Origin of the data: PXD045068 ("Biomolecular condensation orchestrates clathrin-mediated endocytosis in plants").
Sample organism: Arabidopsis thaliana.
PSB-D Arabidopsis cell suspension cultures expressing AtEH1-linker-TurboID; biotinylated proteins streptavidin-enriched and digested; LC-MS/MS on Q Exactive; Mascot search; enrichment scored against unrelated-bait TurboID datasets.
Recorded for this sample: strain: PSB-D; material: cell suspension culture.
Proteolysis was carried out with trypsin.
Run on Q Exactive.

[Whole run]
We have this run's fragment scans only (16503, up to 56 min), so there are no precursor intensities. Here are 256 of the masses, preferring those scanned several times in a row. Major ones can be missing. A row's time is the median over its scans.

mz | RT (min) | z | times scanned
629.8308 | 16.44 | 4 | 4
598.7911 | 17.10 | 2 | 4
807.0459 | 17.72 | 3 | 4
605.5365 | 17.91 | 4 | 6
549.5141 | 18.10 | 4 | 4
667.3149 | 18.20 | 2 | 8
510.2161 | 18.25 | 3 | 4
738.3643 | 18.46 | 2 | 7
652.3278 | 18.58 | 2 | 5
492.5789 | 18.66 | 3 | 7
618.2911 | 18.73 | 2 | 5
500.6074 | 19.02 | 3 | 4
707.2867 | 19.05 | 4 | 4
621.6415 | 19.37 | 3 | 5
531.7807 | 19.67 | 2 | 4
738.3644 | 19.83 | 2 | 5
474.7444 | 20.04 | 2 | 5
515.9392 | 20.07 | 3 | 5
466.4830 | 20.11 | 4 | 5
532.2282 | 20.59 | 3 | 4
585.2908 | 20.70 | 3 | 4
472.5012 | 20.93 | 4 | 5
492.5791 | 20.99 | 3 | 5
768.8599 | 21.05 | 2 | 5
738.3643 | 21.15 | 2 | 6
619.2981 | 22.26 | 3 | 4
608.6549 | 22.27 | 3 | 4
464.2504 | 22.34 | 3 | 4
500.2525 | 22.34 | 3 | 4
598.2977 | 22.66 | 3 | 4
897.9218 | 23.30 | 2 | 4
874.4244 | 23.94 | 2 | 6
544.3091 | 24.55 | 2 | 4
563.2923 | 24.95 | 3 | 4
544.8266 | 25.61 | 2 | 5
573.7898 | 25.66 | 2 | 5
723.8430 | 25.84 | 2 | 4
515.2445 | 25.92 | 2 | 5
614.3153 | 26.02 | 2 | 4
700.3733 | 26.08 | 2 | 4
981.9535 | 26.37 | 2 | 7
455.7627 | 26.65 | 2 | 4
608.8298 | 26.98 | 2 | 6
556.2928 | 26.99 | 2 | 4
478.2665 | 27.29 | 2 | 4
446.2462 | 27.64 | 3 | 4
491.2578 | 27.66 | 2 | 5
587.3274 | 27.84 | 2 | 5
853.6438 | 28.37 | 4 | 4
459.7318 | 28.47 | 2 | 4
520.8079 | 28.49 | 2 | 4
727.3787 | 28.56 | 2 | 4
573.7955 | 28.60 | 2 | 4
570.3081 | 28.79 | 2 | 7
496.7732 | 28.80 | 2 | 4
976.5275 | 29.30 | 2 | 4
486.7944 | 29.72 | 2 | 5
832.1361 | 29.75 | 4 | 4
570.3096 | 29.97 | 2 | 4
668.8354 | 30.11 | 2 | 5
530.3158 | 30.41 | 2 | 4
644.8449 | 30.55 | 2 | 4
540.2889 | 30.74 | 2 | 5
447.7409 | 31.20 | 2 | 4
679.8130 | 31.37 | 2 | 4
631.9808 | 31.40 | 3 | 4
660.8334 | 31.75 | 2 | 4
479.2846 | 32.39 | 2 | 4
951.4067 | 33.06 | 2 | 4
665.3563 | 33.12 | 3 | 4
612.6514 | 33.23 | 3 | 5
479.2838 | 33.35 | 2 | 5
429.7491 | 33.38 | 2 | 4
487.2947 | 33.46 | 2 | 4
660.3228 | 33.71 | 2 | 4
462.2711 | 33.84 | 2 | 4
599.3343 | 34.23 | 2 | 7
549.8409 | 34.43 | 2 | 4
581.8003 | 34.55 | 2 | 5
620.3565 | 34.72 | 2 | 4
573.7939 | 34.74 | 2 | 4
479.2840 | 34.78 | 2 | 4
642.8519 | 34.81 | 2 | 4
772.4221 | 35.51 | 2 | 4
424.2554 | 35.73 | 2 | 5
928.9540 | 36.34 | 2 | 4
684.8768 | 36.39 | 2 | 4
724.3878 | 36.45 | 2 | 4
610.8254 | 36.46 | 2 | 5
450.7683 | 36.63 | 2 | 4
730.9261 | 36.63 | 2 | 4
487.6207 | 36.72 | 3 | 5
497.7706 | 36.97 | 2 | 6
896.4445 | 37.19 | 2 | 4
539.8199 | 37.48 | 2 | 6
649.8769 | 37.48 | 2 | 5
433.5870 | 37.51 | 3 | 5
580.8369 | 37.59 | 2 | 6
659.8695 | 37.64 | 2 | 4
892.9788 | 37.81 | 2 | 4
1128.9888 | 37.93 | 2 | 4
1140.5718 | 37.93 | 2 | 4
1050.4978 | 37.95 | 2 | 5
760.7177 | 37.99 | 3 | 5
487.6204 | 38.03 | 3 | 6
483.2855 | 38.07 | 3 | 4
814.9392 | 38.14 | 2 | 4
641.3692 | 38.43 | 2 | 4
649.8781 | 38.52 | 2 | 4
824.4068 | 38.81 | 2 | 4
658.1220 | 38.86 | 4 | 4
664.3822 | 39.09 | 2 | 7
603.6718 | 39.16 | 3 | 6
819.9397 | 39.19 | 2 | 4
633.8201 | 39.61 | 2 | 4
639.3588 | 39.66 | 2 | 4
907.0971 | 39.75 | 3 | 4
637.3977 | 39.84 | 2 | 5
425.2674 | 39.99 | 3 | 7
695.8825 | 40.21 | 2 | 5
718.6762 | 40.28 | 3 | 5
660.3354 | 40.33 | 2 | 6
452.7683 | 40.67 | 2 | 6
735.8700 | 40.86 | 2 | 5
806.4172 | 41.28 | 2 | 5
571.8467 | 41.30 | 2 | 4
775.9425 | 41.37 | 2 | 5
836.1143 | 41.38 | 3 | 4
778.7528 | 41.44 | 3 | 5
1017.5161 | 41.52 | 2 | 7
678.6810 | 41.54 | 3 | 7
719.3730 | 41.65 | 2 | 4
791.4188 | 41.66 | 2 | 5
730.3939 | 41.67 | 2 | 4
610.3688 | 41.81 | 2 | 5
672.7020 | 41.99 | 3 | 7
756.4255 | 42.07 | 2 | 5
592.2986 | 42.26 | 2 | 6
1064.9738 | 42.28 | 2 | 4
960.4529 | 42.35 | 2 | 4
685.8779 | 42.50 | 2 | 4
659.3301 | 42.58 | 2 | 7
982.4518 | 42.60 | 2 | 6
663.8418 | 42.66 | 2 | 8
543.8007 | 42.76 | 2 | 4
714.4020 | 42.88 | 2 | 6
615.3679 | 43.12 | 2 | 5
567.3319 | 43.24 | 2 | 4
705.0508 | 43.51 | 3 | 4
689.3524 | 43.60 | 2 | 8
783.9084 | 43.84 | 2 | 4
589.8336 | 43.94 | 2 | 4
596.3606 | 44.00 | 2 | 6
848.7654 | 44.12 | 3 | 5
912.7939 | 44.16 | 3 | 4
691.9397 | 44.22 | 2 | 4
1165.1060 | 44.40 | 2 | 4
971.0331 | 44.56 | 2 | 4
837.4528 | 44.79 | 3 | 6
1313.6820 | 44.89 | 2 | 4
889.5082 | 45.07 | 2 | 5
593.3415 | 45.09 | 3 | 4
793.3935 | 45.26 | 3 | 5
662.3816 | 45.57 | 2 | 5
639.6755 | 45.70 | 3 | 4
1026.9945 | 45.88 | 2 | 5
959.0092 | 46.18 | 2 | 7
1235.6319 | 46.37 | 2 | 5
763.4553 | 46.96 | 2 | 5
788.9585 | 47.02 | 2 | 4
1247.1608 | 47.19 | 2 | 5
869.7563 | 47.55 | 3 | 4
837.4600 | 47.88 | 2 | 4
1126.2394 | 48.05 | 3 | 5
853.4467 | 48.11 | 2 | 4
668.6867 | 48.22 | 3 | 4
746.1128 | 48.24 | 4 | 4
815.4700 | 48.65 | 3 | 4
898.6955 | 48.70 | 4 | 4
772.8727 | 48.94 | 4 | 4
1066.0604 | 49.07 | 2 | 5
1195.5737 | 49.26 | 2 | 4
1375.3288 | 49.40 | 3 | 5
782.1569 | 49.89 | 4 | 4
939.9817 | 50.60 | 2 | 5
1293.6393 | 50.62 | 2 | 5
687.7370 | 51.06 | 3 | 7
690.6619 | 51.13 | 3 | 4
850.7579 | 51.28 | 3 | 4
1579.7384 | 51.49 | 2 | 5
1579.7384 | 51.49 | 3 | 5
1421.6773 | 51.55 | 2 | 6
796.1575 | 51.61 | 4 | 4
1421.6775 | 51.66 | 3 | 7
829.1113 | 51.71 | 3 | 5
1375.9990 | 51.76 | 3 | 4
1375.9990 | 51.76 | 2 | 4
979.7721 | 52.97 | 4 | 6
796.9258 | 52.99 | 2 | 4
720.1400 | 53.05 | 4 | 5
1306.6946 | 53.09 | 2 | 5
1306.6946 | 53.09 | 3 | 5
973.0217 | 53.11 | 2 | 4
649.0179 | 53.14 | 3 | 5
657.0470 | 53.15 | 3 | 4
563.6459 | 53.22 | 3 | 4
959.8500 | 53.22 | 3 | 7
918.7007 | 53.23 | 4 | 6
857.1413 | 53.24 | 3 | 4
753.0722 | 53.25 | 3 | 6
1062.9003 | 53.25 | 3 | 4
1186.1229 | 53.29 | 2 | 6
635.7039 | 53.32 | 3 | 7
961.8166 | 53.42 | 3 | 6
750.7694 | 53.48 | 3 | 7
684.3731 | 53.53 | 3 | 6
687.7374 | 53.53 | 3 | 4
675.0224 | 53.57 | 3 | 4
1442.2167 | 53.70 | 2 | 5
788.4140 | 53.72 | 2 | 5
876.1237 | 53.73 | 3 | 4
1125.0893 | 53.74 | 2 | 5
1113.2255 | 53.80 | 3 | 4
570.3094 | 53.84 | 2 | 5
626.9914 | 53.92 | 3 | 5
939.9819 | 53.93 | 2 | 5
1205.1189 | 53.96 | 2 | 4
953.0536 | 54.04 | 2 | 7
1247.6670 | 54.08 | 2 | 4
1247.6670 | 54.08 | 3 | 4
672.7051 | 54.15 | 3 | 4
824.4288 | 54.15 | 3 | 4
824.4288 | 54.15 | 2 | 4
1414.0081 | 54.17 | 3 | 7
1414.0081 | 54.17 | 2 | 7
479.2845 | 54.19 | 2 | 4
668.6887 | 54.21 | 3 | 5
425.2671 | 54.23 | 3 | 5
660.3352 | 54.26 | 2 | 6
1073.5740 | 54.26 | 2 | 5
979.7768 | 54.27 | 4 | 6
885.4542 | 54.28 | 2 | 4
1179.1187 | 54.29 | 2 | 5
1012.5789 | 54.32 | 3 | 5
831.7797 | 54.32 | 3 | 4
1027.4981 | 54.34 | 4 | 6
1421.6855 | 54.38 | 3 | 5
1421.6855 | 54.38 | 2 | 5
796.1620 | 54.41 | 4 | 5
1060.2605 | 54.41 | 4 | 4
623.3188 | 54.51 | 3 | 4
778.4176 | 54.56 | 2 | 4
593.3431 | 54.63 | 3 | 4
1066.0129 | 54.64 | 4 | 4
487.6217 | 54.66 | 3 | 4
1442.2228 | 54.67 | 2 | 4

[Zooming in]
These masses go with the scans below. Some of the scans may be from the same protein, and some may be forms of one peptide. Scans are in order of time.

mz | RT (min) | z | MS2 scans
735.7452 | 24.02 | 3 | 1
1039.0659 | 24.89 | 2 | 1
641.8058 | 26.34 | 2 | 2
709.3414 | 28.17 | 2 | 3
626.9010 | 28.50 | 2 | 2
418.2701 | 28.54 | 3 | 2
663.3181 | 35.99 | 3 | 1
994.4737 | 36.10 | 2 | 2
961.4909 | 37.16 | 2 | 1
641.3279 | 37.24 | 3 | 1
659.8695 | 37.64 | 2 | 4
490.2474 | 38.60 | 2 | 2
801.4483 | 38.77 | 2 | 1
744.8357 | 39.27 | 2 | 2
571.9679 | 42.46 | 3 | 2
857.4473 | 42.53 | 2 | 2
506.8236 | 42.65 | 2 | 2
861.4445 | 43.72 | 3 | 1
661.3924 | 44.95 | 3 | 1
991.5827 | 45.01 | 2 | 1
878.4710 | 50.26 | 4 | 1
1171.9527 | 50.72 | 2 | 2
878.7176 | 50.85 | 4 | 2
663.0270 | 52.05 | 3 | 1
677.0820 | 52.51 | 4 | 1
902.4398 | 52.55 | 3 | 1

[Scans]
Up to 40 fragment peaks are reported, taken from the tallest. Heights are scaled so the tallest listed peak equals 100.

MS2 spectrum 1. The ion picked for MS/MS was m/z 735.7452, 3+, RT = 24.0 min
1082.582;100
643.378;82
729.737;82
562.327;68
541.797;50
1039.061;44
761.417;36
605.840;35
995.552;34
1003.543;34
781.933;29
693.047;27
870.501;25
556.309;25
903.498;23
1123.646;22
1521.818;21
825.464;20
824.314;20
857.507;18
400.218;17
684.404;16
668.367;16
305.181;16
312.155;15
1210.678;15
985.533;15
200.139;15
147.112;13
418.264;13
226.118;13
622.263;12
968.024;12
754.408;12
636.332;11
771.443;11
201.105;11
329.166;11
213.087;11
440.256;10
Call: KAAEGVKPVDKPDVQPQLGTK
Reliability: 99%
Alternatives: nothing close
Peak labels: y1 at 147.112, y3 at 305.181, y4 at 418.264, y6 at 643.378, y7 at 771.443, y8 at 870.501, y9 at 985.533, y10 at 1082.582, y10++ at 541.797, y11 at 1210.678, y11++ at 605.840, y14 at 1521.818, y14++ at 761.417, y15++ at 825.464, y17++ at 903.498, y18++ at 968.024, y19++ at 1003.543, y20++ at 1039.061, y20+++ at 693.047, b2 at 200.139, b4 at 400.218, b6 at 556.309, b7 at 684.404, b10 at 995.552, b11 at 1123.646, b11++ at 562.327, b13++ at 668.367, b15++ at 781.933, y7-NH3 at 754.408, precursor-H2O+++ at 729.737, PD internal at 213.087, QP internal at 226.118, PVD internal at 312.155

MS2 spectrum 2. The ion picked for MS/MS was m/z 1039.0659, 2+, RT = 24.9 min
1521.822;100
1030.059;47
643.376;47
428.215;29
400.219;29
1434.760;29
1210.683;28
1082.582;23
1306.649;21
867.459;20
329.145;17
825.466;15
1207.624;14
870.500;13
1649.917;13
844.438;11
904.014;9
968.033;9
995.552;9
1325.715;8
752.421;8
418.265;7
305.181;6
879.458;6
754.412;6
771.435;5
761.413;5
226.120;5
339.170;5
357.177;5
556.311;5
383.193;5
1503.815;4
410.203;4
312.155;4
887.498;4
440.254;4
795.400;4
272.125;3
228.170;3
Relative to scan 1, the neutral mass is about 128.10 Da lighter. Recurring here: scan 1's y7, y8, y10, y11, y14, y14++, y15++ and y18++. Shifted by that mass: scan 1's b4 to 272.125 (b3 here), b6 to 428.215 (b5 here), b7 to 556.311 (b6 here), b10 to 867.459 (b9 here), b11 to 995.552 (b10 here).
Call: AAEGVKPVDKPDVQPQLGTK
Reliability: 99%
Alternatives: nothing close
Peak labels: y3 at 305.181, y4 at 418.265, y6 at 643.376, y7 at 771.435, y8 at 870.500, y10 at 1082.582, y11 at 1210.683, y12 at 1325.715, y14 at 1521.822, y14++ at 761.413, y15 at 1649.917, y15++ at 825.466, y18++ at 968.033, b3 at 272.125, b4 at 329.145, b5 at 428.215, b6 at 556.311, b8 at 752.421, b9 at 867.459, b10 at 995.552, b12 at 1207.624, b14 at 1434.760, y7-NH3 at 754.412, y14-H2O at 1503.815, b5-H2O at 410.203, a5 at 400.219, precursor-H2O++ at 1030.059, QP internal at 226.120, VK internal at 228.170, PVD internal at 312.155, AEGV internal at 357.177

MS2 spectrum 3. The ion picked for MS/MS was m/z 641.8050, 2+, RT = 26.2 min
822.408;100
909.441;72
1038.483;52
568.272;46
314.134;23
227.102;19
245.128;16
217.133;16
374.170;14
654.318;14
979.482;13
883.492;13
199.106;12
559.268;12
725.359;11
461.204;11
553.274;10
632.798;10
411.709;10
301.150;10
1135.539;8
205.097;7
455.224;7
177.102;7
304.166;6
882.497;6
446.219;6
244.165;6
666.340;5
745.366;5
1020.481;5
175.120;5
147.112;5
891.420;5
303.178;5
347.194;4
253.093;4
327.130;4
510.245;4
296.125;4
Call: FPESPATSYAGR
Reliability: 99%
Alternatives: nothing close
Peak labels: y1 at 175.120, y3 at 303.178, y5 at 553.274, y6 at 654.318, y7 at 725.359, y8 at 822.408, y8++ at 411.709, y9 at 909.441, y9++ at 455.224, y10 at 1038.483, y11 at 1135.539, y11++ at 568.272, b2 at 245.128, b3 at 374.170, b4 at 461.204, y9-H2O++ at 446.219, y10-H2O at 1020.481, y11-H2O++ at 559.268, a2 at 217.133, precursor-H2O++ at 632.798, PE-CO internal at 199.106, PE internal at 227.102, PES-H2O internal at 296.125, PES internal at 314.134

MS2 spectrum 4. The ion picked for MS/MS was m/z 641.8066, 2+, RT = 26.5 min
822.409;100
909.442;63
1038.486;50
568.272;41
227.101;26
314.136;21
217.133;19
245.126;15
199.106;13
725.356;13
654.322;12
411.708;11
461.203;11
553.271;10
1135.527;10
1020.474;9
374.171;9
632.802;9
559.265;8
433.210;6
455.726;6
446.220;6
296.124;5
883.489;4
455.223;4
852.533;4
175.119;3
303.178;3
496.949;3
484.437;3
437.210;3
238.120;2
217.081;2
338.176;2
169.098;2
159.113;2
Same precursor as scan 3 and at about the same time. Shared peaks include that scan's y7, y8, y8++, y9, y9++, y10, y11 and y11++.
Call: FPESPATSYAGR
Reliability: 99%
Alternatives: nothing close
Peak labels: y1 at 175.119, y3 at 303.178, y5 at 553.271, y6 at 654.322, y7 at 725.356, y8 at 822.409, y8++ at 411.708, y9 at 909.442, y9++ at 455.223, y10 at 1038.486, y11 at 1135.527, y11++ at 568.272, b2 at 245.126, b3 at 374.171, b4 at 461.203, y9-H2O++ at 446.220, y10-H2O at 1020.474, y11-H2O++ at 559.265, a2 at 217.133, a4 at 433.210, precursor-H2O++ at 632.802, PA internal at 169.098, PE-CO internal at 199.106, ES internal at 217.081, PE internal at 227.101, PES-H2O internal at 296.124, PES internal at 314.136

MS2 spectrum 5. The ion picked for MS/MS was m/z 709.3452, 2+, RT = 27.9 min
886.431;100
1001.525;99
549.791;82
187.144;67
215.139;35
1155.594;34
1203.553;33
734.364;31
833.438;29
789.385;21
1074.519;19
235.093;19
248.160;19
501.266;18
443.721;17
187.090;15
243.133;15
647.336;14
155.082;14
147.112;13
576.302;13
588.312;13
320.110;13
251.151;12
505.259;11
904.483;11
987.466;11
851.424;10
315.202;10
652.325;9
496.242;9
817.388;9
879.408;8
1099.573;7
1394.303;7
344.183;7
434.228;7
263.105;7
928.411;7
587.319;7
Call: MMGPPAVSAAAADTK
Reliability: 99%
Alternatives: nothing close
Peak labels: y1 at 147.112, y2 at 248.160, y4 at 434.228, y5 at 505.259, y6 at 576.302, y7 at 647.336, y8 at 734.364, y9 at 833.438, y10 at 904.483, y11 at 1001.525, y11++ at 501.266, y12++ at 549.791, y13 at 1155.594, b3 at 320.110, a2 at 235.093, GP internal at 155.082

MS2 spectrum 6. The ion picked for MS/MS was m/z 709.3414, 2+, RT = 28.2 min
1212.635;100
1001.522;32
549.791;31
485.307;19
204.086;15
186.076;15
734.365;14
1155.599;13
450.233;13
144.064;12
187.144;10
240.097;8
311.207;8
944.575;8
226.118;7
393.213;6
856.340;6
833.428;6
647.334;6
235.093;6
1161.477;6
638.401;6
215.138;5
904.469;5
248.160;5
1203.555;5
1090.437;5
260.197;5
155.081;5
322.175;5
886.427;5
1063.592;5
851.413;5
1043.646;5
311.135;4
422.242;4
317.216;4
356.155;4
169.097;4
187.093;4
The same precursor as scan 5 and at about the same time. Recurring here: that scan's y2, y7, y8, y9, y10, y11, y12++ and y13.
Call: MMGPPAVSAAAADTK
Reliability: 99%
Alternatives: nothing close
Peak labels: y2 at 248.160, y7 at 647.334, y8 at 734.365, y9 at 833.428, y10 at 904.469, y11 at 1001.522, y12++ at 549.791, y13 at 1155.599, a2 at 235.093

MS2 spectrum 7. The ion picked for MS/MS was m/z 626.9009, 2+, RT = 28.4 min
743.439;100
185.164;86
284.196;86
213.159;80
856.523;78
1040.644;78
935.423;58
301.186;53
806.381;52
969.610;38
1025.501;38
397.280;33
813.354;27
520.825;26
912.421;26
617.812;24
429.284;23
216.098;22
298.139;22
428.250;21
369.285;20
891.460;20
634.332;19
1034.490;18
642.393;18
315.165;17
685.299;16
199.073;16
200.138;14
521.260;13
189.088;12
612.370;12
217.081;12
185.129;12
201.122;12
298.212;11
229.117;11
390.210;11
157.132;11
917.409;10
Call: LVALITNVKPGK
Reliability: 99%
Alternatives: nothing close
Peak labels: y3 at 301.186, y4 at 429.284, y6 at 642.393, y7 at 743.439, y8 at 856.523, y9 at 969.610, y10 at 1040.644, y10++ at 520.825, b2 at 213.159, b3 at 284.196, b4 at 397.280, a2 at 185.164, a4 at 369.285, AL-CO internal at 157.132, AL internal at 185.129, TN internal at 216.098, ALI internal at 298.212, TNV internal at 315.165, ITNV internal at 428.250

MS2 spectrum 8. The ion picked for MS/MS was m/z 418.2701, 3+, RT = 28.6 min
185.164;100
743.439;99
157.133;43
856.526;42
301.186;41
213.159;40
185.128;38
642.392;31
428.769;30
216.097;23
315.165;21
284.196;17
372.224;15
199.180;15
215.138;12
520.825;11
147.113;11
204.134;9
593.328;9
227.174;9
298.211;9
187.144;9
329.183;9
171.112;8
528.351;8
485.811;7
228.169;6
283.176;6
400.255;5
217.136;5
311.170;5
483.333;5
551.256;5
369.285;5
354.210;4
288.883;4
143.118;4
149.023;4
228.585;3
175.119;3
Same neutral mass as scan 7, in a different charge state and at about the same time. Shared peaks include that scan's b2, b3, y3, y6, y7, y8 and y10++.
Call: LVALITNVKPGK
Reliability: 99%
Alternatives: nothing close
Peak labels: y1 at 147.113, y2 at 204.134, y3 at 301.186, y5 at 528.351, y6 at 642.392, y7 at 743.439, y7++ at 372.224, y8 at 856.526, y8++ at 428.769, y10++ at 520.825, b2 at 213.159, b3 at 284.196, y3-H2O at 283.176, a2 at 185.164, VA-CO internal at 143.118, AL-CO internal at 157.133, VA internal at 171.112, AL internal at 185.128, IT-CO internal at 187.144, LI-CO internal at 199.180, IT internal at 215.138, TN internal at 216.097, LI internal at 227.174, VK internal at 228.169, ALI internal at 298.211, ITN-H2O internal at 311.170, TNV internal at 315.165, ITN internal at 329.183

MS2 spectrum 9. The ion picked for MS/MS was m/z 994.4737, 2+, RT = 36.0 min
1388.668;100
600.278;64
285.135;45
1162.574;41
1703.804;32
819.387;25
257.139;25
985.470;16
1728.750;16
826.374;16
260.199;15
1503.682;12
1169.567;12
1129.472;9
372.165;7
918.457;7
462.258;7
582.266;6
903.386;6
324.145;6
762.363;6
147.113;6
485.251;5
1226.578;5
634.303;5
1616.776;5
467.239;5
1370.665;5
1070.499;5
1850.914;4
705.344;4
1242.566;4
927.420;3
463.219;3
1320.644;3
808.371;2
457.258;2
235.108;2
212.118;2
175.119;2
Call: HFSLDPEPFVGGAGDSDIK
Reliability: 99%
Alternatives: nothing close
Peak labels: y1 at 147.113, y2 at 260.199, y4 at 462.258, y6 at 634.303, y7 at 705.344, y8 at 762.363, y9 at 819.387, y10 at 918.457, y12 at 1162.574, y14 at 1388.668, y15 at 1503.682, y16 at 1616.776, y17 at 1703.804, y18 at 1850.914, b2 at 285.135, b3 at 372.165, b4 at 485.251, b5 at 600.278, b7 at 826.374, b9 at 1070.499, b10 at 1169.567, b11 at 1226.578, b17 at 1728.750, y14-H2O at 1370.665, b4-H2O at 467.239, b5-H2O at 582.266, b7-H2O at 808.371, a2 at 257.139, a4 at 457.258, precursor-H2O++ at 985.470, FS internal at 235.108, FSLD internal at 463.219

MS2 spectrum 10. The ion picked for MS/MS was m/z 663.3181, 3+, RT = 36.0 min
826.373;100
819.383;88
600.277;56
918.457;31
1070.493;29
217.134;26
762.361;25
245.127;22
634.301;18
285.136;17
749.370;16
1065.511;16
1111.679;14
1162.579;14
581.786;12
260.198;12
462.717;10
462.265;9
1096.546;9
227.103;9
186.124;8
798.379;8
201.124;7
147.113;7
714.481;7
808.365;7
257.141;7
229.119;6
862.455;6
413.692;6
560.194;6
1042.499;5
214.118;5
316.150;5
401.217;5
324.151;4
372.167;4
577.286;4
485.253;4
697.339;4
The same neutral mass as scan 9, in a different charge state and at about the same time. The peaks in common include scan 9's y1, y2, y4, y6, y8, y9, y10 and y12.
Call: HFSLDPEPFVGGAGDSDIK
Reliability: 99%
Alternatives: nothing close
Peak labels: y1 at 147.113, y2 at 260.198, y4 at 462.265, y5 at 577.286, y6 at 634.301, y8 at 762.361, y9 at 819.383, y10 at 918.457, y11 at 1065.511, y12 at 1162.579, y12++ at 581.786, b2 at 285.136, b3 at 372.167, b4 at 485.253, b5 at 600.277, b6 at 697.339, b7 at 826.373, b7++ at 413.692, b9 at 1070.493, b7-H2O at 808.365, a2 at 257.141, a7 at 798.379, a9 at 1042.499, SL internal at 201.124, VGG internal at 214.118, PF-CO internal at 217.134, PE internal at 227.103, LD internal at 229.119, PF internal at 245.127, SLD internal at 316.150, PFVG internal at 401.217

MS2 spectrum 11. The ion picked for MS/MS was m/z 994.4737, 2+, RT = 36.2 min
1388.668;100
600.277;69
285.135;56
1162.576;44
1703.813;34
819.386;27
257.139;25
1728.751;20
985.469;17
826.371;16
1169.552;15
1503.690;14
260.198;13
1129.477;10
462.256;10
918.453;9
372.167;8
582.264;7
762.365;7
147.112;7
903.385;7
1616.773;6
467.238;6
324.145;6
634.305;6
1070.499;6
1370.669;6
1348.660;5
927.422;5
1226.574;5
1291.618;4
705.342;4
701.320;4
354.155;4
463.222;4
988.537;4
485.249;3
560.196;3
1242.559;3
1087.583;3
Same precursor as scan 9 and at about the same time. Recurring here: scan 9's y8, y9, y10, y12, y14, y15, y16 and y17.
Call: HFSLDPEPFVGGAGDSDIK
Reliability: 99%
Alternatives: nothing close
Peak labels: y1 at 147.112, y2 at 260.198, y4 at 462.256, y6 at 634.305, y7 at 705.342, y8 at 762.365, y9 at 819.386, y10 at 918.453, y12 at 1162.576, y13 at 1291.618, y14 at 1388.668, y15 at 1503.690, y16 at 1616.773, y17 at 1703.813, b2 at 285.135, b3 at 372.167, b4 at 485.249, b5 at 600.277, b7 at 826.371, b9 at 1070.499, b10 at 1169.552, b11 at 1226.574, b17 at 1728.751, y14-H2O at 1370.669, b3-H2O at 354.155, b4-H2O at 467.238, b5-H2O at 582.264, a2 at 257.139, precursor-H2O++ at 985.469, FSLD internal at 463.222

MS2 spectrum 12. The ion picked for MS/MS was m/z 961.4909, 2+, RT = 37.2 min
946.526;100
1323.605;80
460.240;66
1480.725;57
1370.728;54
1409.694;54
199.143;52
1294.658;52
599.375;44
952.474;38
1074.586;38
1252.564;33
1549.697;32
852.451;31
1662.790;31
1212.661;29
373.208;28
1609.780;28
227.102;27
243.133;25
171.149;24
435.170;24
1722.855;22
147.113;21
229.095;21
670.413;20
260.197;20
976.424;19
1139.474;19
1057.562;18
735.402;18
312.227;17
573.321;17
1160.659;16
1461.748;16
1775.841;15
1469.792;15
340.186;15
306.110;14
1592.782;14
Call: SMSFVGTHEYLAPEIIK
Reliability: 99%
Alternatives: nothing close
Peak labels: y1 at 147.113, y2 at 260.197, y5 at 599.375, y6 at 670.413, y10 at 1212.661, y12 at 1370.728, y13 at 1469.792, y13++ at 735.402, y15++ at 852.451, b3 at 306.110, b9 at 976.424, b10 at 1139.474, b11 at 1252.564, b12 at 1323.605, b14 at 1549.697, b15 at 1662.790, b4-H2O at 435.170, precursor-H2O++ at 952.474, PE internal at 227.102, EI internal at 243.133, PEI internal at 340.186

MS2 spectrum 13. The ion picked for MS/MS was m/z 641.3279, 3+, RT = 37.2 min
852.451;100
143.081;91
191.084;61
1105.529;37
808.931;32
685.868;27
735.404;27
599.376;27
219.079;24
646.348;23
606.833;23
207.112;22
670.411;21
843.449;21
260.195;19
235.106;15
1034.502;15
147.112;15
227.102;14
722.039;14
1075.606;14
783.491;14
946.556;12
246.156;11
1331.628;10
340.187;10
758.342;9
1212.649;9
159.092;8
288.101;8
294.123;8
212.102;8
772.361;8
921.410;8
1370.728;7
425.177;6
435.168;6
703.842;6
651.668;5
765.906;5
The same neutral mass as scan 12, at another charge and at about the same time. Recurring here: that scan's y1, y2, y5, y6, y10, y12, y13++ and y15++.
Call: SMSFVGTHEYLAPEIIK
Reliability: 99%
Alternatives: nothing close
Peak labels: y1 at 147.112, y2 at 260.195, y5 at 599.376, y6 at 670.411, y7 at 783.491, y8 at 946.556, y9 at 1075.606, y10 at 1212.649, y10++ at 606.833, y12 at 1370.728, y12++ at 685.868, y13++ at 735.404, y14++ at 808.931, y15++ at 852.451, b2 at 219.079, y15-H2O++ at 843.449, b3-H2O at 288.101, b4-H2O at 435.168, a2 at 191.084, SF-CO internal at 207.112, PE internal at 227.102, SF internal at 235.106, PEI internal at 340.187, GTHE internal at 425.177

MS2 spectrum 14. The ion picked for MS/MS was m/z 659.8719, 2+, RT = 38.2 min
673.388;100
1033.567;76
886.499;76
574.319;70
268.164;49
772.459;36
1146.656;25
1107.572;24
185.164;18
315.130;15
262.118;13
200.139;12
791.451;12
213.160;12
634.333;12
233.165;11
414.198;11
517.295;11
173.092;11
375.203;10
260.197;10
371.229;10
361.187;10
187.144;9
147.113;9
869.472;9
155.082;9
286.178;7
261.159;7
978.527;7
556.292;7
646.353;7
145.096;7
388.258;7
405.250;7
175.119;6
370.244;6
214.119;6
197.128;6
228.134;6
Call: ATLFNVVGEQLK
Reliability: 99%
Alternatives: nothing close
Peak labels: y1 at 147.113, y2 at 260.197, y3 at 388.258, y4 at 517.295, y5 at 574.319, y6 at 673.388, y7 at 772.459, y8 at 886.499, y9 at 1033.567, y10 at 1146.656, b2 at 173.092, b3 at 286.178, b6 at 646.353, y3-H2O at 370.244, y3-NH3 at 371.229, y8-NH3 at 869.472, b2-H2O at 155.082, b3-H2O at 268.164, a2 at 145.096, NV internal at 214.119, LF-CO internal at 233.165, LF internal at 261.159, FN internal at 262.118, GEQ internal at 315.130, FNV internal at 361.187, LFN internal at 375.203, VGEQ internal at 414.198

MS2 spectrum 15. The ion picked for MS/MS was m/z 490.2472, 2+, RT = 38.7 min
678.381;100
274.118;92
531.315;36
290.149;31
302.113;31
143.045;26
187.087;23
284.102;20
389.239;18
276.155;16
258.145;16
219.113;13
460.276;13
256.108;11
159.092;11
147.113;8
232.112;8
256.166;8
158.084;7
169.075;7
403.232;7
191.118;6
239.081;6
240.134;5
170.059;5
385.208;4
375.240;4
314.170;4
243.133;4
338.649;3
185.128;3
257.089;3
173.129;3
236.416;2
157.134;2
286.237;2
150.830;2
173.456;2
Call: DWFAALEK
Reliability: 99%
Alternatives: nothing close
Peak labels: y1 at 147.113, y2 at 276.155, y3 at 389.239, y4 at 460.276, y5 at 531.315, y6 at 678.381, b2 at 302.113, y2-H2O at 258.145, b2-H2O at 284.102, a2 at 274.118, AL-CO internal at 157.134, AL internal at 185.128, FA-CO internal at 191.118, FA internal at 219.113, LE internal at 243.133, AAL internal at 256.166, FAA internal at 290.149, ALE internal at 314.170, AALE internal at 385.208, FAAL internal at 403.232, imm(W) at 159.092

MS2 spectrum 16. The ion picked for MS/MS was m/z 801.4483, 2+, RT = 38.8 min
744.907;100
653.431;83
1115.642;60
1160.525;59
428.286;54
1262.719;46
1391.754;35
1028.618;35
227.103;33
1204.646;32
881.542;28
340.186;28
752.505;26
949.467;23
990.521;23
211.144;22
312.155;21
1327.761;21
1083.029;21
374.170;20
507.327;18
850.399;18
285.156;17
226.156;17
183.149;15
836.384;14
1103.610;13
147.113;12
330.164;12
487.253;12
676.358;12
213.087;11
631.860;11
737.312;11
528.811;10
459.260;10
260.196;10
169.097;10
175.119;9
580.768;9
Call: LPEFSFEVPKPAIK
Reliability: 99%
Alternatives: nothing close
Peak labels: y1 at 147.113, y2 at 260.196, y4 at 428.286, y6 at 653.431, y7 at 752.505, y8 at 881.542, y9 at 1028.618, y10 at 1115.642, y11 at 1262.719, y11++ at 631.860, y12 at 1391.754, y13++ at 744.907, b2 at 211.144, b3 at 340.186, b4 at 487.253, b7 at 850.399, b8 at 949.467, a2 at 183.149, a4 at 459.260, PA internal at 169.097, PK internal at 226.156, PE internal at 227.103, PEF internal at 374.170, PKPAI internal at 507.327, PEFSFE internal at 737.312

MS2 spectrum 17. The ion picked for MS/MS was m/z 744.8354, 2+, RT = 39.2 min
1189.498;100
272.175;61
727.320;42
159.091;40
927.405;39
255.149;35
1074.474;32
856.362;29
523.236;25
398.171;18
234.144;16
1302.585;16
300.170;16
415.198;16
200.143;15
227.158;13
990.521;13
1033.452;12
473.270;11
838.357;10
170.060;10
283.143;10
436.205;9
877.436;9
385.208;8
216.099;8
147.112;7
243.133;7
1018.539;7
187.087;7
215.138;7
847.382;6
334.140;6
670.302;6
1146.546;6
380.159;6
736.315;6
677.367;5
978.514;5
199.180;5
Call: WLDFAEGFSSDSK
Reliability: 99%
Alternatives: nothing close
Peak labels: y1 at 147.112, y2 at 234.144, y4 at 436.205, y5 at 523.236, y6 at 670.302, y7 at 727.320, y8 at 856.362, y9 at 927.405, y10 at 1074.474, y11 at 1189.498, y12 at 1302.585, b2 at 300.170, b3 at 415.198, y8-H2O at 838.357, a2 at 272.175, precursor-NH3++ at 736.315, DFA internal at 334.140, imm(W) at 159.091

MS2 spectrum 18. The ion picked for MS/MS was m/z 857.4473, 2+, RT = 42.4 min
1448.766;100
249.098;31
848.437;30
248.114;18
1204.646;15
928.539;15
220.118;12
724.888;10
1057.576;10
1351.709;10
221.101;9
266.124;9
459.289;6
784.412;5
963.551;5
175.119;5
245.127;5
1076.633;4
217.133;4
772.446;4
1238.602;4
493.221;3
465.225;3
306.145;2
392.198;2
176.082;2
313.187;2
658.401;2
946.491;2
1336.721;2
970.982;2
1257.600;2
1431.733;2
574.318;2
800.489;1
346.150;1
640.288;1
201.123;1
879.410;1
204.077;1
Call: QHPFFEGVNWALIR
Reliability: 99%
Alternatives: nothing close
Peak labels: y1 at 175.119, y5 at 658.401, y6 at 772.446, y8 at 928.539, y9 at 1057.576, y10 at 1204.646, y11 at 1351.709, y12 at 1448.766, y12++ at 724.888, b2 at 266.124, y12-NH3 at 1431.733, y13-H2O++ at 784.412, b2-H2O at 248.114, b2-NH3 at 249.098, b3-NH3 at 346.150, b4-NH3 at 493.221, b5-NH3 at 640.288, precursor-H2O++ at 848.437, PF-CO internal at 217.133, PF internal at 245.127, PFF internal at 392.198

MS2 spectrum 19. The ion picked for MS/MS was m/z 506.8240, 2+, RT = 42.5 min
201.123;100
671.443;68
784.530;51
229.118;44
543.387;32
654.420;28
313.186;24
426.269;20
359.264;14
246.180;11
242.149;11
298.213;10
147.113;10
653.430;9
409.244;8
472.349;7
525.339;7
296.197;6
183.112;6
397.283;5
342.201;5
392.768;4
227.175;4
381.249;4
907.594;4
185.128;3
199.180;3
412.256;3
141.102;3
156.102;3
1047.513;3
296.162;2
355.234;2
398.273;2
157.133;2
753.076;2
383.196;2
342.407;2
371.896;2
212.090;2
Call: DLIQALLVK
Reliability: 99%
Alternatives: nothing close
Peak labels: y1 at 147.113, y2 at 246.180, y3 at 359.264, y4 at 472.349, y5 at 543.387, y6 at 671.443, y7 at 784.530, y7++ at 392.768, b2 at 229.118, b3 at 342.201, y6-NH3 at 654.420, a2 at 201.123, AL-CO internal at 157.133, AL internal at 185.128, LI-CO internal at 199.180, LI internal at 227.175, IQ internal at 242.149, ALL internal at 298.213, IQA internal at 313.186, LIQ internal at 355.234, ALLV internal at 397.283, LIQA internal at 426.269

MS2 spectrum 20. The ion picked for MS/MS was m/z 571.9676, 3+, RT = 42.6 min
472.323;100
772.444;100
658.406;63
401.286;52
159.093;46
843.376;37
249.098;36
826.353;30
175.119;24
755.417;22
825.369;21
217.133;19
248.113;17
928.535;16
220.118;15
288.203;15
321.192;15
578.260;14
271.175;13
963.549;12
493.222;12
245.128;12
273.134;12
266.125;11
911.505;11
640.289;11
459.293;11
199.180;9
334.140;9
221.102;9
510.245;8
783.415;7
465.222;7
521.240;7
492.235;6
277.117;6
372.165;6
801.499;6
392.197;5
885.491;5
Same neutral mass as scan 18, at another charge and at about the same time. Recurring here: scan 18's b2, y1, y5, y6 and y8.
Call: QHPFFEGVNWALIR
Reliability: 99%
Alternatives: nothing close
Peak labels: y1 at 175.119, y2 at 288.203, y3 at 401.286, y4 at 472.323, y5 at 658.406, y6 at 772.444, y8 at 928.535, b2 at 266.125, b4 at 510.245, b7 at 843.376, y2-NH3 at 271.175, y5-NH3++ at 321.192, y6-NH3 at 755.417, y8-NH3 at 911.505, b2-H2O at 248.113, b2-NH3 at 249.098, b4-H2O at 492.235, b4-NH3 at 493.222, b5-NH3 at 640.289, b7-H2O at 825.369, b7-NH3 at 826.353, PF-CO internal at 217.133, PF internal at 245.128, FE internal at 277.117, FEG internal at 334.140, NWA internal at 372.165, PFF internal at 392.197, PFFE internal at 521.240, PFFEG internal at 578.260, imm(W) at 159.093

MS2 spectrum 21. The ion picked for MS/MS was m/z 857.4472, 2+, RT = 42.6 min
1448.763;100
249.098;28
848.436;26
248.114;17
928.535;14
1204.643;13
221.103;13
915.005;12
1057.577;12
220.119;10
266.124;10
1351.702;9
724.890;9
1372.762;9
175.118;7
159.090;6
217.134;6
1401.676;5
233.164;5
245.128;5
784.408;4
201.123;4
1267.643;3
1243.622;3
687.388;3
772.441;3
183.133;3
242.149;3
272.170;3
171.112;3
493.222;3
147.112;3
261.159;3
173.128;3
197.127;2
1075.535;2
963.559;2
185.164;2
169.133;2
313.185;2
Same precursor as scan 18 and at about the same time. Shared peaks include scan 18's y1, y6, y8, y9, y10, y11, y12 and y12++.
Call: QHPFFEGVNWALIR
Reliability: 99%
Alternatives: nothing close
Peak labels: y1 at 175.118, y6 at 772.441, y8 at 928.535, y9 at 1057.577, y10 at 1204.643, y11 at 1351.702, y12 at 1448.763, y12++ at 724.890, b2 at 266.124, y13-H2O++ at 784.408, b2-H2O at 248.114, b2-NH3 at 249.098, b4-NH3 at 493.222, precursor-H2O++ at 848.436, PF-CO internal at 217.134, PF internal at 245.128, imm(W) at 159.090

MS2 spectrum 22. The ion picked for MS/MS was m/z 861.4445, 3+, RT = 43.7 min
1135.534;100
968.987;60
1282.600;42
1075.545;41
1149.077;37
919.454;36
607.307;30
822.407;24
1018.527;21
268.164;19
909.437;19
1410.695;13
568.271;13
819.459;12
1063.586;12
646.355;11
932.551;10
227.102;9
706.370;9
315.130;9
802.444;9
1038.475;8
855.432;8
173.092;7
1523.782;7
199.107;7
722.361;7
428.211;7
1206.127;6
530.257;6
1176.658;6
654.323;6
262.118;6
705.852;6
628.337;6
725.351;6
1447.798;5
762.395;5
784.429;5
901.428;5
Relative to scan 14, this peptide measures about 1263.58 Da heavier. Recurring here: scan 14's b2 and b6. Moved by the same mass: that scan's y1 to 1410.695 (y13 here), y2 to 1523.782 (y14 here).
Call: ATLFNVVGEQLKFPESPATSYAGR
Reliability: 99%
Alternatives: nothing close
Peak labels: y6 at 654.323, y7 at 725.351, y8 at 822.407, y9 at 909.437, y10 at 1038.475, y11 at 1135.534, y11++ at 568.271, y12 at 1282.600, y13 at 1410.695, y13++ at 705.852, y14 at 1523.782, y14++ at 762.395, y17++ at 919.454, y18++ at 968.987, y19++ at 1018.527, y20++ at 1075.545, y21++ at 1149.077, b2 at 173.092, b6 at 646.355, b8 at 802.444, b13 at 1447.798, b3-H2O at 268.164, b5-NH3 at 530.257, b6-H2O at 628.337, b8-H2O at 784.429, precursor-H2O+++ at 855.432, PE-CO internal at 199.107, PE internal at 227.102, FN internal at 262.118, GEQ internal at 315.130, GEQL internal at 428.211

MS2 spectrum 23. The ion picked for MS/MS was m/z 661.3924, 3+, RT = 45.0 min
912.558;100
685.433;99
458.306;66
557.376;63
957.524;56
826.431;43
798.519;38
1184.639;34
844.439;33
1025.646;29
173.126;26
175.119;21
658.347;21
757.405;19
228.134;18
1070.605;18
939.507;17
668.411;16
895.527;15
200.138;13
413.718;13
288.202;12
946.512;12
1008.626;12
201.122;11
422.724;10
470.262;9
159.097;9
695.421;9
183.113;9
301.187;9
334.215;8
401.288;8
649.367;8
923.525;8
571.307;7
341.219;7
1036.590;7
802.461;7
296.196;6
Call: KEAELSVSLLNIQVGLIR
Reliability: 99%
Alternatives: nothing close
Peak labels: y1 at 175.119, y2 at 288.202, y3 at 401.288, y4 at 458.306, y5 at 557.376, y6 at 685.433, y7 at 798.519, y8 at 912.558, y9 at 1025.646, b5 at 571.307, b6 at 658.347, b7 at 757.405, b8 at 844.439, b8++ at 422.724, b9 at 957.524, b10 at 1070.605, b11 at 1184.639, b12++ at 649.367, y6-NH3 at 668.411, y8-NH3 at 895.527, y9-NH3 at 1008.626, b8-H2O at 826.431, b8-H2O++ at 413.718, b9-H2O at 939.507, b9-H2O++ at 470.262, a3 at 301.187, LS-CO internal at 173.126, LS-H2O internal at 183.113, LN-CO internal at 200.138, LS internal at 201.122, LN internal at 228.134, LLN internal at 341.219

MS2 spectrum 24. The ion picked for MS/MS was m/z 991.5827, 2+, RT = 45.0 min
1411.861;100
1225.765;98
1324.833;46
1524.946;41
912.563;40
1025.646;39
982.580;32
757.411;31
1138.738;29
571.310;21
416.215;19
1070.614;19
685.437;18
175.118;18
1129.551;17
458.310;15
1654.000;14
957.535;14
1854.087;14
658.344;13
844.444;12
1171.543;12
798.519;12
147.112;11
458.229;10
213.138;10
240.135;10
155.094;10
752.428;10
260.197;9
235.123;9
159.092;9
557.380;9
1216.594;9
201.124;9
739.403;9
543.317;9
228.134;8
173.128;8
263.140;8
Same neutral mass as scan 23, in a different charge state and at about the same time. Shared peaks include that scan's b10, y1, y4, y5, y6, y7, y8 and y9.
Call: KEAELSVSLLNIQVGLIR
Reliability: 99%
Alternatives: nothing close
Peak labels: y1 at 175.118, y4 at 458.310, y5 at 557.380, y6 at 685.437, y7 at 798.519, y8 at 912.563, y9 at 1025.646, y10 at 1138.738, y11 at 1225.765, y12 at 1324.833, y13 at 1411.861, y14 at 1524.946, y15 at 1654.000, y17 at 1854.087, b4 at 458.229, b5 at 571.310, b6 at 658.344, b7 at 757.411, b8 at 844.444, b9 at 957.535, b10 at 1070.614, b2-H2O at 240.135, b7-H2O at 739.403, a5 at 543.317, precursor-H2O++ at 982.580, LS-CO internal at 173.128, LS internal at 201.124, LN internal at 228.134

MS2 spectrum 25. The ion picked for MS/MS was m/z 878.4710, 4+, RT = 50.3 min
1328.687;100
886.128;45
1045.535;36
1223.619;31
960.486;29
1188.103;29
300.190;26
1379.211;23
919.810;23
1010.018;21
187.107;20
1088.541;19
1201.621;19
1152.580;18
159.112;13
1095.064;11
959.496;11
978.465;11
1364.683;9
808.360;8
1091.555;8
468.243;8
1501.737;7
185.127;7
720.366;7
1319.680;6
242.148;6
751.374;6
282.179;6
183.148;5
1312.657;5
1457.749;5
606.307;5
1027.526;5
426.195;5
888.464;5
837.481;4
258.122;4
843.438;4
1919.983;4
Call: SVLLGNGLTPLAADVAVFSALHSSVLGLSDSDKEK
Reliability: 99%
Alternatives: nothing close
Peak labels: y5 at 606.307, y7 at 808.360, y9 at 978.465, y10 at 1091.555, y13 at 1364.683, y14 at 1501.737, y14++ at 751.374, y16++ at 843.438, y18++ at 960.486, y19++ at 1010.018, y20++ at 1045.535, y21++ at 1095.064, y22++ at 1152.580, y23++ at 1188.103, y24++ at 1223.619, y26++ at 1328.687, y26+++ at 886.128, y27++ at 1379.211, y27+++ at 919.810, b2 at 187.107, b3 at 300.190, y26-H2O++ at 1319.680, b3-H2O at 282.179, b9-H2O at 837.481, a2 at 159.112, LA internal at 185.127, PLAAD internal at 468.243

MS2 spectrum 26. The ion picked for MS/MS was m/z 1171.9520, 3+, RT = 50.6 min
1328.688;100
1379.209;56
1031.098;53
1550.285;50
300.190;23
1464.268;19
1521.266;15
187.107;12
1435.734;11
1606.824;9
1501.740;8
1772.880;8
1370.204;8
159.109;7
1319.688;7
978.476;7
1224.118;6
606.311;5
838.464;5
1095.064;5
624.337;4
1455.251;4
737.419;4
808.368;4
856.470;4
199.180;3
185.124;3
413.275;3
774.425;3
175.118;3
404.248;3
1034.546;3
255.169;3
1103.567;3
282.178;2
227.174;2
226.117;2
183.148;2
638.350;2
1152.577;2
Call: SVLLGN(deam)GLTPLAADVAVFSALHSSVLGLSDSDKEK selected as M+2
Reliability: 90%
Alternatives: nothing close
Peak labels: y3 at 404.248, y5 at 606.311, y7 at 808.368, y9 at 978.476, y14 at 1501.740, y17 at 1772.880, y21++ at 1095.064, y22++ at 1152.577, y26++ at 1328.688, y27++ at 1379.209, y28++ at 1435.734, y29++ at 1464.268, y31++ at 1550.285, y32++ at 1606.824, b2 at 187.107, b3 at 300.190, b4 at 413.275, b9 at 856.470, y26-H2O++ at 1319.688, y27-H2O++ at 1370.204, y29-H2O++ at 1455.251, b3-H2O at 282.178, b7-H2O at 624.337, b8-H2O at 737.419, b9-H2O at 838.464, a2 at 159.109, LL-CO internal at 199.180, LL internal at 227.174

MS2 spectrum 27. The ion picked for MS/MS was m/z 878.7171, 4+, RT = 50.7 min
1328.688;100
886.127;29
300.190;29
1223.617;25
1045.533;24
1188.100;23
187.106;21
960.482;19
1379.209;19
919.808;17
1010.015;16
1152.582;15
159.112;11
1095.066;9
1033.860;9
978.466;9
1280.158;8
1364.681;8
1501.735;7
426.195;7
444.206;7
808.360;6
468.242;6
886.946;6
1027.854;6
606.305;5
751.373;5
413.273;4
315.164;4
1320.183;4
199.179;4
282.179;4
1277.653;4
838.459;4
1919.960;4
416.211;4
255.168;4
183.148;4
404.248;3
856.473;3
Relative to scan 25, this peptide measures about 0.98 Da heavier. Shared peaks include that scan's y21++, y22++, y23++, y24++, y26++, y26+++, y27++ and y27+++.
Call: SVLLGN(deam)GLTPLAADVAVFSALHSSVLGLSDSDKEK
Reliability: 90%
Alternatives: nothing close
Peak labels: y3 at 404.248, y5 at 606.305, y7 at 808.360, y9 at 978.466, y12 at 1277.653, y13 at 1364.681, y14 at 1501.735, y14++ at 751.373, y17++ at 886.946, y18 at 1919.960, y18++ at 960.482, y19++ at 1010.015, y20++ at 1045.533, y21++ at 1095.066, y22++ at 1152.582, y23++ at 1188.100, y24++ at 1223.617, y25++ at 1280.158, y26++ at 1328.688, y26+++ at 886.127, y27++ at 1379.209, y27+++ at 919.808, y31+++ at 1033.860, b2 at 187.106, b3 at 300.190, b4 at 413.273, b9 at 856.473, y26-NH3++ at 1320.183, b3-H2O at 282.179, b9-H2O at 838.459, a2 at 159.112, PLAAD internal at 468.242

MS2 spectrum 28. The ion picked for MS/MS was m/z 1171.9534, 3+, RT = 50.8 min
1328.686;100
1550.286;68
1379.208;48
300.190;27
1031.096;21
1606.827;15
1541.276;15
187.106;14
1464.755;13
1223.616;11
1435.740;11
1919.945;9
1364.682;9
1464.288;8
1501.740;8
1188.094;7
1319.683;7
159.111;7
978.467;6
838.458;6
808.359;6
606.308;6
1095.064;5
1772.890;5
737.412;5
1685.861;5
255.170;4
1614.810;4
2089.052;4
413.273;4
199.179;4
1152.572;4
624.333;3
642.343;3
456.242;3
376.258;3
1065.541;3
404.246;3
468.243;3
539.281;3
Call: SVLLGN(deam)GLTPLAADVAVFSALHSSVLGLSDSDKEK selected as M+2
Reliability: 90%
Alternatives: nothing close
Peak labels: y3 at 404.246, y5 at 606.308, y7 at 808.359, y9 at 978.467, y13 at 1364.682, y14 at 1501.740, y15 at 1614.810, y16 at 1685.861, y17 at 1772.890, y18 at 1919.945, y21++ at 1095.064, y22++ at 1152.572, y23++ at 1188.094, y24++ at 1223.616, y26++ at 1328.686, y27++ at 1379.208, y28++ at 1435.740, y31++ at 1550.286, y32++ at 1606.827, b2 at 187.106, b3 at 300.190, b4 at 413.273, b7 at 642.343, y26-H2O++ at 1319.683, y31-H2O++ at 1541.276, b7-H2O at 624.333, b8-H2O at 737.412, b9-H2O at 838.458, a2 at 159.111, PLAAD internal at 468.243

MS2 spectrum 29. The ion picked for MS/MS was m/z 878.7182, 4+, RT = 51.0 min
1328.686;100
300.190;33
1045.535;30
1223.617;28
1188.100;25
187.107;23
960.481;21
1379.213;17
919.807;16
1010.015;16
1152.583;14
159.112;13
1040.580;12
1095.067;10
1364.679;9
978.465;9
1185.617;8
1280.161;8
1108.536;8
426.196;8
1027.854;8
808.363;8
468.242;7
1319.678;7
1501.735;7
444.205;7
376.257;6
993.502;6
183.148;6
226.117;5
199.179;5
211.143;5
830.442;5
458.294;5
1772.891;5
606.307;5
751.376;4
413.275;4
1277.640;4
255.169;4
Same precursor as scan 27 and at about the same time. The peaks in common include scan 27's y21++, y22++, y23++, y24++, y25++, y26++, y27++ and y27+++.
Call: SVLLGN(deam)GLTPLAADVAVFSALHSSVLGLSDSDKEK
Reliability: 85%
Alternatives: nothing close
Peak labels: y5 at 606.307, y7 at 808.363, y9 at 978.465, y12 at 1277.640, y13 at 1364.679, y14 at 1501.735, y14++ at 751.376, y17 at 1772.891, y18++ at 960.481, y19++ at 1010.015, y20++ at 1045.535, y21++ at 1095.067, y22++ at 1152.583, y23++ at 1188.100, y24++ at 1223.617, y25++ at 1280.161, y26++ at 1328.686, y27++ at 1379.213, y27+++ at 919.807, b2 at 187.107, b3 at 300.190, b4 at 413.275, y26-H2O++ at 1319.678, a2 at 159.112, PL-CO internal at 183.148, PL internal at 211.143, PLAAD internal at 468.242

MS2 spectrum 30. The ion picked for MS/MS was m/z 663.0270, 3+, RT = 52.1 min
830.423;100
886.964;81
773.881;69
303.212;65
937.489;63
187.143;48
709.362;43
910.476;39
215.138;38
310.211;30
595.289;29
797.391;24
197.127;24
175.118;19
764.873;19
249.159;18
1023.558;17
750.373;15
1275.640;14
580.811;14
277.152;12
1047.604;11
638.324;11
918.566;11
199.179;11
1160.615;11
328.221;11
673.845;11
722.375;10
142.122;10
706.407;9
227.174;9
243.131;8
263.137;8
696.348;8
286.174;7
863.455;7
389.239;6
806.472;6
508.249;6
Call: ITLLEAADHILTMFDKR
Reliability: 99%
Alternatives: nothing close
Peak labels: y1 at 175.118, y2 at 303.212, y5 at 696.348, y6 at 797.391, y7 at 910.476, y8 at 1023.558, y9 at 1160.615, y9++ at 580.811, y10 at 1275.640, y10++ at 638.324, y11++ at 673.845, y12++ at 709.362, y13++ at 773.881, y14++ at 830.423, y15++ at 886.964, y16++ at 937.489, b2 at 215.138, b3 at 328.221, y13-H2O++ at 764.873, b2-H2O at 197.127, b3-H2O at 310.211, a2 at 187.143, LL-CO internal at 199.179, LL internal at 227.174, LE internal at 243.131

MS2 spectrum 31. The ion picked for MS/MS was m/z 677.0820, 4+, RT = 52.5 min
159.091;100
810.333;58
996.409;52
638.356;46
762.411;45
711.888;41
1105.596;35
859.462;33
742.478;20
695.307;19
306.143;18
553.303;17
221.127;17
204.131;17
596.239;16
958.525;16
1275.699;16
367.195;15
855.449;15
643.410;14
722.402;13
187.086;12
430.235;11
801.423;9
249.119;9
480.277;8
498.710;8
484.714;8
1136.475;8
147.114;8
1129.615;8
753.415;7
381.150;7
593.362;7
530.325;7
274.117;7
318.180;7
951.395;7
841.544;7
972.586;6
Call: GEGHGSAVDWWTFGIFVHELLYGK
Reliability: 99%
Alternatives: nothing close
Peak labels: y1 at 147.114, y2 at 204.131, y3 at 367.195, y4 at 480.277, y5 at 593.362, y6 at 722.402, y7 at 859.462, y7++ at 430.235, y8 at 958.525, y9 at 1105.596, y9++ at 553.303, y11 at 1275.699, y11++ at 638.356, y12++ at 711.888, y13++ at 762.411, y14++ at 855.449, b4 at 381.150, b7 at 596.239, b8 at 695.307, b9 at 810.333, b10 at 996.409, b10++ at 498.710, TFG internal at 306.143, FGI internal at 318.180, imm(W) at 159.091

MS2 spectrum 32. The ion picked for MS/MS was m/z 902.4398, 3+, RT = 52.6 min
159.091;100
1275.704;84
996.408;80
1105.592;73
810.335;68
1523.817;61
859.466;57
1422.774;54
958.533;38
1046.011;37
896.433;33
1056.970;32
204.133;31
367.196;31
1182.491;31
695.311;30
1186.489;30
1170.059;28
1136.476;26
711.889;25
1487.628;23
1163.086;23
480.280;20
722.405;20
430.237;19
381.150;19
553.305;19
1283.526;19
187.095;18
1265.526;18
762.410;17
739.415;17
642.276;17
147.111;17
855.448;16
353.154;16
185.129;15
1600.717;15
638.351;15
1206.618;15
The same neutral mass as scan 31, at another charge and at about the same time. Recurring here: scan 31's y8, y9, y9++, y11, y11++, y12++, y13++ and y14++.
Call: GEGHGSAVDWWTFGIFVHELLYGK
Reliability: 99%
Alternatives: nothing close
Peak labels: y1 at 147.111, y2 at 204.133, y3 at 367.196, y4 at 480.280, y6 at 722.405, y7 at 859.466, y7++ at 430.237, y8 at 958.533, y9 at 1105.592, y9++ at 553.305, y11 at 1275.704, y11++ at 638.351, y12 at 1422.774, y12++ at 711.889, y13 at 1523.817, y13++ at 762.410, y14++ at 855.448, y20++ at 1163.086, b4 at 381.150, b8 at 695.311, b9 at 810.335, b10 at 996.408, b11 at 1182.491, b12 at 1283.526, b12++ at 642.276, b14 at 1487.628, b15 at 1600.717, b19++ at 1056.970, b21++ at 1170.059, b12-H2O at 1265.526, a4 at 353.154, precursor-H2O+++ at 896.433, imm(W) at 159.091

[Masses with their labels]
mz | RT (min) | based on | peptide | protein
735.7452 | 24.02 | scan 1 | KAAEGVKPVDKPDVQPQLGTK | tRNA-binding domain-containing protein (A0A178W0Z8)
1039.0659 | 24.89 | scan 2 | AAEGVKPVDKPDVQPQLGTK | tRNA-binding domain-containing protein (A0A178W0Z8)
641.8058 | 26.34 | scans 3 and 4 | FPESPATSYAGR | non-specific serine/threonine protein kinase (Q8RY37)
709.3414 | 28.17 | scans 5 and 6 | MMGPPAVSAAAADTK | non-specific serine/threonine protein kinase (Q8RY37)
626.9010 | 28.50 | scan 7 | LVALITNVKPGK | tRNA-binding domain-containing protein (A0A178W0Z8)
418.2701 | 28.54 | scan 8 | LVALITNVKPGK | tRNA-binding domain-containing protein (A0A178W0Z8)
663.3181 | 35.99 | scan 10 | HFSLDPEPFVGGAGDSDIK | tRNA-binding domain-containing protein (A0A178W0Z8)
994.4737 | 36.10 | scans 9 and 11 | HFSLDPEPFVGGAGDSDIK | tRNA-binding domain-containing protein (A0A178W0Z8)
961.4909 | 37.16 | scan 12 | SMSFVGTHEYLAPEIIK | non-specific serine/threonine protein kinase (Q8RY37) (or a close relative)
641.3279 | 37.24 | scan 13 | SMSFVGTHEYLAPEIIK | non-specific serine/threonine protein kinase (Q8RY37) (or a close relative)
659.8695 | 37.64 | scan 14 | ATLFNVVGEQLK | non-specific serine/threonine protein kinase (Q8RY37)
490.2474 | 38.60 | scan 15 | DWFAALEK | tRNA-binding domain-containing protein (A0A178W0Z8)
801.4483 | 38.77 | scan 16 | LPEFSFEVPKPAIK | tRNA-binding domain-containing protein (A0A178W0Z8)
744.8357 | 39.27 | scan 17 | WLDFAEGFSSDSK | tRNA-binding domain-containing protein (A0A178W0Z8)
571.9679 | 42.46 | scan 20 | QHPFFEGVNWALIR | non-specific serine/threonine protein kinase (Q8RY37) (or a close relative)
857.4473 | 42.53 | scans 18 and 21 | QHPFFEGVNWALIR | non-specific serine/threonine protein kinase (Q8RY37) (or a close relative)
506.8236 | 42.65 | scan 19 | DLIQALLVK | non-specific serine/threonine protein kinase (Q8RY37)
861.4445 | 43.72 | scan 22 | ATLFNVVGEQLKFPESPATSYAGR | non-specific serine/threonine protein kinase (Q8RY37)
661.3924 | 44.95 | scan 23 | KEAELSVSLLNIQVGLIR | tRNA-binding domain-containing protein (A0A178W0Z8)
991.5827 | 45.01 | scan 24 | KEAELSVSLLNIQVGLIR | tRNA-binding domain-containing protein (A0A178W0Z8)
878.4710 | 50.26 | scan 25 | SVLLGNGLTPLAADVAVFSALHSSVLGLSDSDKEK | tRNA-binding domain-containing protein (A0A178W0Z8)
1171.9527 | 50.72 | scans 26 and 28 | SVLLGN(deam)GLTPLAADVAVFSALHSSVLGLSDSDKEK selected as M+2 | tRNA-binding domain-containing protein (A0A178W0Z8)
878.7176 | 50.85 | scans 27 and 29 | SVLLGN(deam)GLTPLAADVAVFSALHSSVLGLSDSDKEK | tRNA-binding domain-containing protein (A0A178W0Z8)
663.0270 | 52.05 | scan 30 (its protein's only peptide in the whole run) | ITLLEAADHILTMFDKR | NDB2 (or a close relative) (rests on one peptide)
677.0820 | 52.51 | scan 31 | GEGHGSAVDWWTFGIFVHELLYGK | non-specific serine/threonine protein kinase (Q8RY37)
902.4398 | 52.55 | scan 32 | GEGHGSAVDWWTFGIFVHELLYGK | non-specific serine/threonine protein kinase (Q8RY37)

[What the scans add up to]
- Scans 1, 2, 7, 8, 9, 10, 11, 15, 16, 17, 23, 24, 25, 26, 27, 28 and 29: 9 peptides of tRNA-binding domain-containing protein (AXX17_At2g37780, A0A178W0Z8). These scans cover residues 16-34, 58-78, 87-121, 149-162, 171-191, 223-240 and 283-294 of its 389 residues.
- Scans 3, 4, 5, 6, 12, 13, 14, 18, 19, 20, 21, 22, 31 and 32: 8 peptides of non-specific serine/threonine protein kinase (Q8RY37). These scans cover residues 594-634, 644-676, 693-706 and 740-754 of its 765 residues. 2 of the peptides could also come from a close relative.